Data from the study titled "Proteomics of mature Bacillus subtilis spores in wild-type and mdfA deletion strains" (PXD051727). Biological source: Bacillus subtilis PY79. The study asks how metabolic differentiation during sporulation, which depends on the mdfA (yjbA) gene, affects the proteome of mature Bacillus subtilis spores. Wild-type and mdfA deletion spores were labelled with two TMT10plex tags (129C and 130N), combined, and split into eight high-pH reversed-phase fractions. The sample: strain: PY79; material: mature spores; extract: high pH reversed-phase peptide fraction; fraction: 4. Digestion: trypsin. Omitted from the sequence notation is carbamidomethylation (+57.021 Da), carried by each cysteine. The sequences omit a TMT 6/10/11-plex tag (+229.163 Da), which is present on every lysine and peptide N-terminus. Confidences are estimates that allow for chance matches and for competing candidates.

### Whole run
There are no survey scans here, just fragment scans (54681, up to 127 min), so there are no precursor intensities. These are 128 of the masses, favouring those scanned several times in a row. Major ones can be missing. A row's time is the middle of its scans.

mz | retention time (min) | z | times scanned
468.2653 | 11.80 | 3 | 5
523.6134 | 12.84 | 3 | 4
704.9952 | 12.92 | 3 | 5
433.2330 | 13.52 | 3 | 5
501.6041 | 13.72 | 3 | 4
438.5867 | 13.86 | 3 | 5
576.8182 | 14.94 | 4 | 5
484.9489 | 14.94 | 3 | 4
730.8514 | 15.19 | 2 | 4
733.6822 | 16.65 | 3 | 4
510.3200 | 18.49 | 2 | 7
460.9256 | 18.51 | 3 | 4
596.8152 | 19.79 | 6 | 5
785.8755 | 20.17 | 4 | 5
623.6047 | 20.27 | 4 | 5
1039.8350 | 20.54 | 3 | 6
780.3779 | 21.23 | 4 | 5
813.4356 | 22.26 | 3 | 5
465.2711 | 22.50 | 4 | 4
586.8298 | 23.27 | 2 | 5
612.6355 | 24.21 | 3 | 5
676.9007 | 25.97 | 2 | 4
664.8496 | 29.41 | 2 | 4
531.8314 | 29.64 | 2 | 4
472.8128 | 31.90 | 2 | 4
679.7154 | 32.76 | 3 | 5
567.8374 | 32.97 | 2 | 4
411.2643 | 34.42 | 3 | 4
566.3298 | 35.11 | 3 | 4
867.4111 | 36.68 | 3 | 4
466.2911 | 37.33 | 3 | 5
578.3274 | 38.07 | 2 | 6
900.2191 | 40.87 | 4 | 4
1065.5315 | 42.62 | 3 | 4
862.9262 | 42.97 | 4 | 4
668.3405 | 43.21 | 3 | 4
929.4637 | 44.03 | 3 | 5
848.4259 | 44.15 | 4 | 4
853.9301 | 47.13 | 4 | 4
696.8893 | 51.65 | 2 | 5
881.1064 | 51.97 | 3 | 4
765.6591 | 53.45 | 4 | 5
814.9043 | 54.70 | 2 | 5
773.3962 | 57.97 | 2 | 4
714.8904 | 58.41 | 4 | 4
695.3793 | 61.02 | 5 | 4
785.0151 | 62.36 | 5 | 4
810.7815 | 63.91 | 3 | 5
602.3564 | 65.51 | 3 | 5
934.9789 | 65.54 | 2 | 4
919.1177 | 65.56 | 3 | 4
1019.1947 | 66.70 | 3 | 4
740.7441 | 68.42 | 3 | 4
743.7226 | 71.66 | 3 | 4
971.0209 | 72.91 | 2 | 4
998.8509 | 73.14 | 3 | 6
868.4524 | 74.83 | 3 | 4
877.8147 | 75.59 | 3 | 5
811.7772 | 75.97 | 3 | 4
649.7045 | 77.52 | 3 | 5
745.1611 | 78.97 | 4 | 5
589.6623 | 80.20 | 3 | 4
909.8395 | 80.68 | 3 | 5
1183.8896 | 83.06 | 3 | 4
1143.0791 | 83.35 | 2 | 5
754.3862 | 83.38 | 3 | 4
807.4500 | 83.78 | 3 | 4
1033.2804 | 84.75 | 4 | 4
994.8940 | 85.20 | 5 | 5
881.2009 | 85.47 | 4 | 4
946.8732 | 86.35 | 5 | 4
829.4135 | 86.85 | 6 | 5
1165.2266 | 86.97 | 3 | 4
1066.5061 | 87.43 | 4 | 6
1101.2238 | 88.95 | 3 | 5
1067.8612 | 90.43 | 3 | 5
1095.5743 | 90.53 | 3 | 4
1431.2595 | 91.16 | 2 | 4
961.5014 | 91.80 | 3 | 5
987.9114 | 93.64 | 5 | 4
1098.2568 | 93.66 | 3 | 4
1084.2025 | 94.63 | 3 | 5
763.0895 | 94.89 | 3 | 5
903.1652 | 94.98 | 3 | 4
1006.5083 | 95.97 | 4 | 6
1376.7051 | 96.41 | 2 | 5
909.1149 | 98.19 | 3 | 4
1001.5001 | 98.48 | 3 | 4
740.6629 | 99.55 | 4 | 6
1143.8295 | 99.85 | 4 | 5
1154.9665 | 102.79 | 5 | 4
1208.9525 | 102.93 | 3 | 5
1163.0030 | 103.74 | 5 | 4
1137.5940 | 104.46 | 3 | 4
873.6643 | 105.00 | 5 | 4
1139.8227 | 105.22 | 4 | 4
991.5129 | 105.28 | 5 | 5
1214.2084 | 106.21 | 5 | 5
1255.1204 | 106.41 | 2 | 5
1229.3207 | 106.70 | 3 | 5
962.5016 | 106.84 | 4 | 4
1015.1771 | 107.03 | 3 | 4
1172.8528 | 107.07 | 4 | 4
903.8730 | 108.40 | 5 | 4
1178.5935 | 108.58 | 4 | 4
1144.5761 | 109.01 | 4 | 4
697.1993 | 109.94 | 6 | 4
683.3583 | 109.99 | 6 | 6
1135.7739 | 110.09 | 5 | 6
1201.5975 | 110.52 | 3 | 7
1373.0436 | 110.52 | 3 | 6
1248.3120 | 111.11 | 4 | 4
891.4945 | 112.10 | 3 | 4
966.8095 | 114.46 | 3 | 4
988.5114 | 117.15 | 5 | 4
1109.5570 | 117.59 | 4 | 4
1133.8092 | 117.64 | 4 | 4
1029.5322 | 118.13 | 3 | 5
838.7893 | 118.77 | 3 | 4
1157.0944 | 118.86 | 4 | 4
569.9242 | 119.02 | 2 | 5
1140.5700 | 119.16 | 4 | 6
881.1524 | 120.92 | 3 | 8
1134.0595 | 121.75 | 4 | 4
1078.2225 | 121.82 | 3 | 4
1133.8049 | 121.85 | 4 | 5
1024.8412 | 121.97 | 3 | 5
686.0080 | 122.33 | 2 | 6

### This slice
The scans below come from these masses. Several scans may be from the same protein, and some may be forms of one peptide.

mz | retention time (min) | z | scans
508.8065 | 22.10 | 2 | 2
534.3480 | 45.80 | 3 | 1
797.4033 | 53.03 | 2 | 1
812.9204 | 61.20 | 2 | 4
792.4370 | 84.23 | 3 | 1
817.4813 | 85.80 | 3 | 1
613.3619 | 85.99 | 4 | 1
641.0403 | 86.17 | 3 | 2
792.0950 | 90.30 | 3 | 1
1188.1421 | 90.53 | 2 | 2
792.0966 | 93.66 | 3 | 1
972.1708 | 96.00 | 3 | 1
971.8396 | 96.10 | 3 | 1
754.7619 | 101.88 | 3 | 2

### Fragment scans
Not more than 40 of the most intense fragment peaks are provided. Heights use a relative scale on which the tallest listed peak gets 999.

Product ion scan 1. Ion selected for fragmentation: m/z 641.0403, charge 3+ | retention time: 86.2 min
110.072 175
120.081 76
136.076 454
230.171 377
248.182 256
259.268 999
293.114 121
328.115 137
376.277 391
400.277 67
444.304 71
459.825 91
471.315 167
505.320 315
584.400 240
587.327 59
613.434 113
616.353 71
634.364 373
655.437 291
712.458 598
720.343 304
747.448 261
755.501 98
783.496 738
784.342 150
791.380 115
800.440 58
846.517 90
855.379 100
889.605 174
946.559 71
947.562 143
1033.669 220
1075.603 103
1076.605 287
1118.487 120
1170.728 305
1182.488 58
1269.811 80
Ranked matches:
1) GIALAGAYEVLEEK (confidence 99%)
From: Uncharacterized protein YqhO (yqhO, P54513)
Matched peaks: [(783.496, "b7"), (712.458, "b6"), (136.076, "immonium Y"), (376.277, "y1"), (230.171, "intact tag"), (634.364, "y3"), (505.320, "y2"), (655.437, "b5"), (747.448, "y4"), (584.400, "b4"), (471.315, "b3"), (293.114, "int(YE)"), (1075.603, "b9"), (755.501, "a7"), (846.517, "y5"), (616.353, "y3-H2O"), (946.559, "b8"), (400.277, "b2")]

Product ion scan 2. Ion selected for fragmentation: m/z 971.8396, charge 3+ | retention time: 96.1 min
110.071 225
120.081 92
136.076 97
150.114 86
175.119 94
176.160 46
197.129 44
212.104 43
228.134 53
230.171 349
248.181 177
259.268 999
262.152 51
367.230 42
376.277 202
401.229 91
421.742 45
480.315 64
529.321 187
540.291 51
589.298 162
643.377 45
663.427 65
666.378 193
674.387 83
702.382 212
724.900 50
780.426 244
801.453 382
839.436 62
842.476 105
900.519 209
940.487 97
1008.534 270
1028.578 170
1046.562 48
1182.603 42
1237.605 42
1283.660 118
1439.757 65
Ranked matches:
1) AGACLVVAGLM(ox)ADGVTEITGLEHIDR (confidence 90%)
From: UDP-N-acetylglucosamine 1-carboxyvinyltransferase 2 (murAB, P19670)
Matched peaks: [(801.453, "b6"), (230.171, "intact tag"), (110.071, "immonium H"), (702.382, "b5"), (900.519, "b7"), (1028.578, "b9"), (589.298, "b4"), (1283.660, "y11"), (940.487, "y8"), (175.119, "y1"), (674.387, "a5"), (1439.757, "y13"), (839.436, "y7"), (228.134, "int(VAG)"), (540.291, "y4"), (1182.603, "y10")]

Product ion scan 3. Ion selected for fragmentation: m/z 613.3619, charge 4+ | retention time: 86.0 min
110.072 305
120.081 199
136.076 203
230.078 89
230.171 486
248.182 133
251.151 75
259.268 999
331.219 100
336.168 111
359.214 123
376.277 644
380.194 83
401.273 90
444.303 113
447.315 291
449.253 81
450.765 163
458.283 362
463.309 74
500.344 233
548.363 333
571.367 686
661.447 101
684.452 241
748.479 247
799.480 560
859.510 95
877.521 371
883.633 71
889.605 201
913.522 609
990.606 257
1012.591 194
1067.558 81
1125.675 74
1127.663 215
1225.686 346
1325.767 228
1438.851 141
Ranked matches:
1) EVIIDNVIPTHLESLTAK (confidence 99%)
From: UDP-N-acetylglucosamine 1-carboxyvinyltransferase 2 (murAB, P19670)
Matched peaks: [(571.367, "b3"), (376.277, "y1"), (913.522, "b6"), (799.480, "b5"), (230.171, "intact tag"), (877.521, "y6"), (458.283, "b2"), (548.363, "y3"), (110.072, "immonium H"), (447.315, "y2"), (990.606, "y7"), (748.479, "y5"), (684.452, "b4"), (1325.767, "y10"), (1127.663, "y8"), (1012.591, "b7"), (1438.851, "y11"), (359.214, "b1"), (336.168, "int(PTH)"), (661.447, "y4"), (331.219, "a1"), (859.510, "y6-H2O"), (230.078, "int(DN)"), (380.194, "int(HLE)"), (449.253, "int(IPTH)"), (251.151, "int(HL)"), (1125.675, "b8")]

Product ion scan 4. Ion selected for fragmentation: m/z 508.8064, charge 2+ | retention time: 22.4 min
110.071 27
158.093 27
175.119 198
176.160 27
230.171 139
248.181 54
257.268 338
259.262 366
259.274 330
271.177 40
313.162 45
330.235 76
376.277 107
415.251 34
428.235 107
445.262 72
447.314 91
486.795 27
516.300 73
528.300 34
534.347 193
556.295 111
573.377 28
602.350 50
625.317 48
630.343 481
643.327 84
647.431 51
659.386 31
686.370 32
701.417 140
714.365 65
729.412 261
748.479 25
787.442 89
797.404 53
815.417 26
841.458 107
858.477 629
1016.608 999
Ranked matches:
1) GAGTNVIR (confidence 99%)
From: UDP-N-acetylglucosamine 1-carboxyvinyltransferase 2 (murAB, P19670)
Matched peaks: [(1016.608, "precursor"), (630.343, "b5"), (729.412, "b6"), (175.119, "y1"), (701.417, "a6"), (230.171, "intact tag"), (330.235, "a2"), (516.300, "b4"), (602.350, "a5"), (271.177, "y2-NH3"), (415.251, "b3"), (659.386, "y6"), (158.093, "y1-NH3")]

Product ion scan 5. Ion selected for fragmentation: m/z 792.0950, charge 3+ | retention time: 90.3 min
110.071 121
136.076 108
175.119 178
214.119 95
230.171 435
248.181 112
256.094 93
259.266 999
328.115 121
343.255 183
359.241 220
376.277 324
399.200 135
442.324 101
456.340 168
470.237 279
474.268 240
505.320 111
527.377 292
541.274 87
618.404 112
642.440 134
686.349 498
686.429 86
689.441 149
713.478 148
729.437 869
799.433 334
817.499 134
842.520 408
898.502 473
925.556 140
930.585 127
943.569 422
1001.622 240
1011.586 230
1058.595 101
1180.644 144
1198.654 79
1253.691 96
Ranked matches:
1) LIASDLTN(deam)GTM(ox)IVLPDDLAR (confidence 98%)
From: Uncharacterized protein YqhO (yqhO, P54513)
Matched peaks: [(729.437, "b5"), (686.349, "y6"), (898.502, "y8"), (230.171, "intact tag"), (943.569, "b7"), (842.520, "b6"), (799.433, "y7"), (527.377, "b3"), (474.268, "y4"), (1011.586, "y9"), (359.241, "y3"), (343.255, "b1"), (175.119, "y1"), (456.340, "b2"), (925.556, "b7-H2O"), (328.115, "int(PDD)"), (1058.595, "b8"), (1198.654, "b10-H2O")]

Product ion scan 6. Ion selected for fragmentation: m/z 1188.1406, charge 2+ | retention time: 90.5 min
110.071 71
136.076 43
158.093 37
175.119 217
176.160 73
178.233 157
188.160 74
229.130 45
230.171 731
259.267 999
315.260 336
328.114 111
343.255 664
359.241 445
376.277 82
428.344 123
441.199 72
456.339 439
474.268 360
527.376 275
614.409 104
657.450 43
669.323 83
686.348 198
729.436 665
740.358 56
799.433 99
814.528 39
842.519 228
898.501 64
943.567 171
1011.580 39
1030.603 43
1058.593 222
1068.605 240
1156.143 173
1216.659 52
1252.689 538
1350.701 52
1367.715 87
Ranked matches:
1) LIASDLTN(deam)GTM(ox)IVLPDDLAR at M+1 (confidence 90%)
From: Uncharacterized protein YqhO (yqhO, P54513)
Matched peaks: [(230.171, "intact tag"), (729.436, "b5"), (343.255, "b1"), (1252.689, "y12-CH4SO"), (359.241, "y3"), (456.339, "b2"), (474.268, "y4"), (315.260, "a1"), (527.376, "b3"), (842.519, "b6"), (1058.593, "b8"), (175.119, "y1"), (686.348, "y6"), (943.567, "b7"), (428.344, "a2"), (328.114, "int(PDD)"), (614.409, "b4"), (799.433, "y7"), (1367.715, "y13-CH4SO"), (669.323, "y6-NH3"), (441.199, "int(LPDD)"), (898.501, "y8"), (1216.659, "b10"), (229.130, "y2-NH3"), (1030.603, "a8"), (1011.580, "y9"), (814.528, "a6"), (158.093, "y1-NH3")]

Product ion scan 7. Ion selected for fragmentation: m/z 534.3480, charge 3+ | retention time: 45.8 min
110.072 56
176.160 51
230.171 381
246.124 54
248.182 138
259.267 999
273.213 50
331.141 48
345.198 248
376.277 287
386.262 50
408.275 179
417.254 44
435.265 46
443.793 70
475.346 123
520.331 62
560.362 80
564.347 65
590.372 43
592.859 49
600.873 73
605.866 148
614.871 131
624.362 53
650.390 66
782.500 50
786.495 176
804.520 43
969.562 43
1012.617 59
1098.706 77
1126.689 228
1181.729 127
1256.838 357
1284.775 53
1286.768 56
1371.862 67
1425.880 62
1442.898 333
Ranked matches:
1) N(deam)LKPVDVK (confidence 99%)
From: UDP-N-acetylglucosamine 1-carboxyvinyltransferase 2 (murAB, P19670)
Matched peaks: [(230.171, "intact tag"), (1256.838, "y7"), (376.277, "y1"), (345.198, "b1"), (1126.689, "b6"), (408.275, "b3++"), (786.495, "y5"), (475.346, "y2"), (590.372, "y3")]

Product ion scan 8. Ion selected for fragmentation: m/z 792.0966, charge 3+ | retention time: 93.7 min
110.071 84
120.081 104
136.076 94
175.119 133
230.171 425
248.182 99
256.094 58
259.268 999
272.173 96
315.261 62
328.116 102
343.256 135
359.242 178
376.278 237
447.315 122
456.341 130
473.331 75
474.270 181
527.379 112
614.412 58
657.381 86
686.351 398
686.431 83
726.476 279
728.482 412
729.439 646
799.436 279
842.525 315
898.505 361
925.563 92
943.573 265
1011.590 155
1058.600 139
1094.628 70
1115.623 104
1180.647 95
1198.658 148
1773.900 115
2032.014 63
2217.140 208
The same precursor as scan 5, but 3 min later. The peaks in common include that scan's b8, y1, y3, y4, y6, y7, y8 and y9.
Ranked matches:
1) LIASDLTN(deam)GTM(ox)IVLPDDLAR (confidence 99%)
From: Uncharacterized protein YqhO (yqhO, P54513)
Matched peaks: [(729.439, "b5"), (230.171, "intact tag"), (686.351, "y6"), (898.505, "y8"), (842.525, "b6"), (799.436, "y7"), (943.573, "b7"), (474.270, "y4"), (359.242, "y3"), (1011.590, "y9"), (1198.658, "b10-H2O"), (1058.600, "b8"), (343.256, "b1"), (175.119, "y1"), (456.341, "b2"), (527.379, "b3"), (1115.623, "b9"), (328.116, "int(PDD)"), (925.563, "b7-H2O"), (1094.628, "y10-CH4SO"), (315.261, "a1"), (614.412, "b4")]

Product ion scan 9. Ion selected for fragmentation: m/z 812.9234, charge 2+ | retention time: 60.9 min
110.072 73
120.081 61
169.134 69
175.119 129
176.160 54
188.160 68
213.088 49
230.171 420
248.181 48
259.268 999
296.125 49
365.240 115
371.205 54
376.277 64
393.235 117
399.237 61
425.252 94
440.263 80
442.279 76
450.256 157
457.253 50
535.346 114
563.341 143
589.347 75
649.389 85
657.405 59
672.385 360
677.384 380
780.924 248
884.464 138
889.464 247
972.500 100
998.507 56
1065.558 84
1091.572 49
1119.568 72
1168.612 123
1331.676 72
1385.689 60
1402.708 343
Ranked matches:
1) YGLNPDM(ox)FPVAR (confidence 99%)
From: Uncharacterized protein YqhO (yqhO, P54513)
Matched peaks: [(230.171, "intact tag"), (677.384, "b4"), (672.385, "y6-CH4SO"), (780.924, "precursor-CH4SO++"), (889.464, "b6"), (450.256, "b2"), (563.341, "b3"), (884.464, "y8-CH4SO"), (175.119, "y1"), (1168.612, "y11-CH4SO"), (393.235, "b1"), (365.240, "a1"), (535.346, "a3"), (972.500, "b7-CH4SO"), (425.252, "y4-NH3"), (649.389, "a4"), (442.279, "y4"), (589.347, "y5"), (1119.568, "b8-CH4SO"), (120.081, "immonium F"), (998.507, "y9-CH4SO")]

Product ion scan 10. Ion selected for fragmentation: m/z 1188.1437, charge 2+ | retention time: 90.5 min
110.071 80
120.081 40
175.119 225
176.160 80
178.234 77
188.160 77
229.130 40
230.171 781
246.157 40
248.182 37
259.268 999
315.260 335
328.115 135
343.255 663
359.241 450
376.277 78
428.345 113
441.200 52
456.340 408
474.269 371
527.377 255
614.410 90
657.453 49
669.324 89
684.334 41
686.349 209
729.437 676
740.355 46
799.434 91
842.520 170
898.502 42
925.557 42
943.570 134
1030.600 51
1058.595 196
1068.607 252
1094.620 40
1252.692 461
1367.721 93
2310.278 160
Ranked matches:
1) LIASDLTN(deam)GTM(ox)IVLPDDLAR at M+1 (confidence 90%)
From: Uncharacterized protein YqhO (yqhO, P54513)
Matched peaks: [(230.171, "intact tag"), (729.437, "b5"), (343.255, "b1"), (1252.692, "y12-CH4SO"), (359.241, "y3"), (456.340, "b2"), (474.269, "y4"), (315.260, "a1"), (527.377, "b3"), (175.119, "y1"), (686.349, "y6"), (1058.595, "b8"), (842.520, "b6"), (328.115, "int(PDD)"), (943.570, "b7"), (428.345, "a2"), (1367.721, "y13-CH4SO"), (799.434, "y7"), (614.410, "b4"), (669.324, "y6-NH3"), (441.200, "int(LPDD)"), (1030.600, "a8"), (898.502, "y8"), (925.557, "b7-H2O"), (229.130, "y2-NH3"), (1094.620, "y10-CH4SO"), (246.157, "y2")]

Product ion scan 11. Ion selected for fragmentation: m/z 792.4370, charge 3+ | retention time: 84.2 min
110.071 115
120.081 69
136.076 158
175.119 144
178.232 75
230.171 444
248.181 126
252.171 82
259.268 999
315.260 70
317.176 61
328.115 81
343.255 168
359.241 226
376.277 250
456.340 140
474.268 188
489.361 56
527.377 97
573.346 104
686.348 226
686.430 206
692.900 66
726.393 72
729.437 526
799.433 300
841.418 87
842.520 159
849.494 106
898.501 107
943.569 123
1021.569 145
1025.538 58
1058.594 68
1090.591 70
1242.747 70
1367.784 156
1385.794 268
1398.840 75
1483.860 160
Ranked matches:
1) LIASDLTNGTM(ox)IVLPDDLAR at M+2 (confidence 55%)
2) LIASDLTN(deam)GTM(ox)IVLPDDLAR at M+1 (confidence 40%)
Deamidation and a 13C precursor both add about 1 Da.
From: Uncharacterized protein YqhO (yqhO, P54513)
Matched peaks (first sequence): [(729.437, "b5"), (230.171, "intact tag"), (799.433, "y7"), (686.348, "y6"), (359.241, "y3"), (474.268, "y4"), (343.255, "b1"), (842.520, "b6"), (175.119, "y1"), (456.340, "b2"), (943.569, "b7"), (898.501, "y8"), (527.377, "b3"), (328.115, "int(PDD)"), (315.260, "a1")]

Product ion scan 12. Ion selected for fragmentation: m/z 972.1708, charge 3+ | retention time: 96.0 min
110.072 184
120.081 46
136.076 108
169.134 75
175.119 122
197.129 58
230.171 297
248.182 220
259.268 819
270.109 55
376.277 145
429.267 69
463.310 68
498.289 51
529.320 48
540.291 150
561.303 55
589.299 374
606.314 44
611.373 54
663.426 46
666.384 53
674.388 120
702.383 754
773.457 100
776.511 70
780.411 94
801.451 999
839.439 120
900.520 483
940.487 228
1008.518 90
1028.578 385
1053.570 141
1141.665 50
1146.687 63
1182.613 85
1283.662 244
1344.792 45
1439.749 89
Ranked matches:
1) AGACLVVAGLM(ox)ADGVTEITGLEHIDR at M+1 (confidence 99%)
From: UDP-N-acetylglucosamine 1-carboxyvinyltransferase 2 (murAB, P19670)
Matched peaks: [(801.451, "b6"), (702.383, "b5"), (900.520, "b7"), (1028.578, "b9"), (589.299, "b4"), (230.171, "intact tag"), (1283.662, "y11"), (940.487, "y8"), (110.072, "immonium H"), (540.291, "y4"), (1053.570, "y9"), (175.119, "y1"), (674.388, "a5"), (839.439, "y7"), (773.457, "a6"), (1439.749, "y13"), (1182.613, "y10"), (429.267, "b3"), (561.303, "a4"), (1141.665, "b10")]

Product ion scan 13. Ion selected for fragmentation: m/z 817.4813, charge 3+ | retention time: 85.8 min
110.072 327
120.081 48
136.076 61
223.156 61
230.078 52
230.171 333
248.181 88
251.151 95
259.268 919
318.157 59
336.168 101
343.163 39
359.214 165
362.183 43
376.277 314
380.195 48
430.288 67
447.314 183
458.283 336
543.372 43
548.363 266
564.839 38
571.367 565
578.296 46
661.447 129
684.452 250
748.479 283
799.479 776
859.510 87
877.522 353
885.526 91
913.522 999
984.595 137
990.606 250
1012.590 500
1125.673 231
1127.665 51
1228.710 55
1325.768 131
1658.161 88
Same neutral mass as scan 3, in a different charge state and at about the same time. Recurring here: scan 3's y2, y3, y4, y5, y6, y7, y8 and y10.
Ranked matches:
1) EVIIDNVIPTHLESLTAK (confidence 99%)
From: UDP-N-acetylglucosamine 1-carboxyvinyltransferase 2 (murAB, P19670)
Matched peaks: [(913.522, "b6"), (799.479, "b5"), (571.367, "b3"), (1012.590, "b7"), (877.522, "y6"), (458.283, "b2"), (230.171, "intact tag"), (110.072, "immonium H"), (376.277, "y1"), (748.479, "y5"), (548.363, "y3"), (990.606, "y7"), (684.452, "b4"), (1125.673, "b8"), (447.314, "y2"), (359.214, "b1"), (984.595, "a7"), (1325.768, "y10"), (661.447, "y4"), (336.168, "int(PTH)"), (251.151, "int(HL)"), (885.526, "a6"), (859.510, "y6-H2O"), (430.288, "a2"), (223.156, "int(HL-CO)"), (318.157, "int(PTH-H2O)"), (1228.710, "y9"), (230.078, "int(DN)"), (1127.665, "y8"), (380.195, "int(HLE)"), (578.296, "int(PTHLE)"), (362.183, "int(HLE-H2O)"), (543.372, "a3"), (343.163, "int(IDN)")]

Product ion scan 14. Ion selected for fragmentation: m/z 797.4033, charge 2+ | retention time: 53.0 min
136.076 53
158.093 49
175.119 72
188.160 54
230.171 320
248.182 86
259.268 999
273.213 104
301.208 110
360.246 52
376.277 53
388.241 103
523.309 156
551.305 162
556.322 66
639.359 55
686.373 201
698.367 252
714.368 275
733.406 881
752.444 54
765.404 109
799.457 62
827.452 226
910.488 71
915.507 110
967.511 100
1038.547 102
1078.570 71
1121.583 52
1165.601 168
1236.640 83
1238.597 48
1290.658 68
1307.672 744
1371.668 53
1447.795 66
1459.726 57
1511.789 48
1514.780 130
Ranked matches:
1) ASYYLM(ox)GAM(ox)LGR (confidence 99%)
From: UDP-N-acetylglucosamine 1-carboxyvinyltransferase 2 (murAB, P19670)
Matched peaks: [(230.171, "intact tag"), (714.368, "b4"), (827.452, "b5"), (686.373, "a4"), (551.305, "b3"), (523.309, "a3"), (301.208, "b1"), (765.404, "precursor-CH4SO++"), (273.213, "a1"), (388.241, "b2"), (1038.547, "b8-CH4SO"), (967.511, "b7-CH4SO"), (175.119, "y1"), (910.488, "b6-CH4SO"), (556.322, "y6-CH4SO"), (799.457, "a5"), (136.076, "immonium Y"), (360.246, "a2"), (158.093, "y1-NH3")]

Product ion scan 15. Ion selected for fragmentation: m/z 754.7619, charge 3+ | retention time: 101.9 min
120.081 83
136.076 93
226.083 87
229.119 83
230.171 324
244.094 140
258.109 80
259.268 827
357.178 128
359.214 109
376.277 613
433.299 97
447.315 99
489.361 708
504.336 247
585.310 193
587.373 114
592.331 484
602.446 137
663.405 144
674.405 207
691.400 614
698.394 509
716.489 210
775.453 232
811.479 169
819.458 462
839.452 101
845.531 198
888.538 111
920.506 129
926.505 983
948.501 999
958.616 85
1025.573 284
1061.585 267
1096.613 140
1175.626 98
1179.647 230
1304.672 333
Ranked matches:
1) EPEIIDVATLLTSM(ox)GAK (confidence 99%)
From: UDP-N-acetylglucosamine 1-carboxyvinyltransferase 2 (murAB, P19670)
Matched peaks: [(926.505, "b6"), (376.277, "y1"), (698.394, "b4"), (230.171, "intact tag"), (1025.573, "b7"), (504.336, "y3"), (775.453, "y6-CH4SO"), (1179.647, "b9-H2O"), (674.405, "y5-CH4SO"), (585.310, "b3"), (811.479, "b5"), (1096.613, "b8"), (587.373, "y4-CH4SO"), (888.538, "y7-CH4SO"), (359.214, "b1"), (839.452, "y6"), (447.315, "y2")]

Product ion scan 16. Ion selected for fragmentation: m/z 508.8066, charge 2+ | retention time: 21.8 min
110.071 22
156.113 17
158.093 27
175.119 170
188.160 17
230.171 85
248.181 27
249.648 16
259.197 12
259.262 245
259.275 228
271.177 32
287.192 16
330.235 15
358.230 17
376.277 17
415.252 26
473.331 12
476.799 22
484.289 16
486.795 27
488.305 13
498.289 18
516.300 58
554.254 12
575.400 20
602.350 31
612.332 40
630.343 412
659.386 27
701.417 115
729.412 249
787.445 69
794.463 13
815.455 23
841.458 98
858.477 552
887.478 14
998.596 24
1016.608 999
Same precursor as scan 4. Recurring here: that scan's b3, b4, b5, b6, y1 and y6.
Ranked matches:
1) GAGTNVIR (confidence 99%)
From: UDP-N-acetylglucosamine 1-carboxyvinyltransferase 2 (murAB, P19670)
Matched peaks: [(1016.608, "precursor"), (630.343, "b5"), (729.412, "b6"), (175.119, "y1"), (701.417, "a6"), (230.171, "intact tag"), (516.300, "b4"), (612.332, "b5-H2O"), (271.177, "y2-NH3"), (602.350, "a5"), (659.386, "y6"), (158.093, "y1-NH3"), (415.252, "b3"), (498.289, "b4-H2O"), (358.230, "b2"), (484.289, "y4-NH3"), (287.192, "b1"), (330.235, "a2"), (488.305, "a4"), (259.197, "a1")]

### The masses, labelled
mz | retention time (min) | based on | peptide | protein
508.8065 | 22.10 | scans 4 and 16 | GAGTNVIR | murAB
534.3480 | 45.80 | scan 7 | N(deam)LKPVDVK | murAB
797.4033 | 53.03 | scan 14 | ASYYLM(ox)GAM(ox)LGR | murAB
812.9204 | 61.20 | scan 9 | YGLNPDM(ox)FPVAR | yqhO
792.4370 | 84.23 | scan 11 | LIASDLTNGTM(ox)IVLPDDLAR at M+2 (uncertain) | yqhO
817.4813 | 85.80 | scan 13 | EVIIDNVIPTHLESLTAK | murAB
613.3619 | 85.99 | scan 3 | EVIIDNVIPTHLESLTAK | murAB
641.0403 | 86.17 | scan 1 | GIALAGAYEVLEEK | yqhO
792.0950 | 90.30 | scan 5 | LIASDLTN(deam)GTM(ox)IVLPDDLAR | yqhO
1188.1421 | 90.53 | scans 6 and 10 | LIASDLTN(deam)GTM(ox)IVLPDDLAR at M+1 | yqhO
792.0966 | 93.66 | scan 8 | LIASDLTN(deam)GTM(ox)IVLPDDLAR | yqhO
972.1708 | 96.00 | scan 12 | AGACLVVAGLM(ox)ADGVTEITGLEHIDR at M+1 | murAB
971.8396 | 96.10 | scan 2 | AGACLVVAGLM(ox)ADGVTEITGLEHIDR | murAB
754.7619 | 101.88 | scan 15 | EPEIIDVATLLTSM(ox)GAK | murAB

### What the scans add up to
- Scans 1, 5, 6, 8, 9, 10 and 11: 3 peptides of Uncharacterized protein YqhO (yqhO, P54513). These scans cover residues 14-27 and 124-155 of its 291 residues.
- Scans 2, 3, 4, 7, 12, 13, 14, 15 and 16: 6 peptides of UDP-N-acetylglucosamine 1-carboxyvinyltransferase 2 (murAB, P19670). These scans cover residues 93-104, 188-204, 207-214, 248-265, 288-295 and 372-397 of its 429 residues.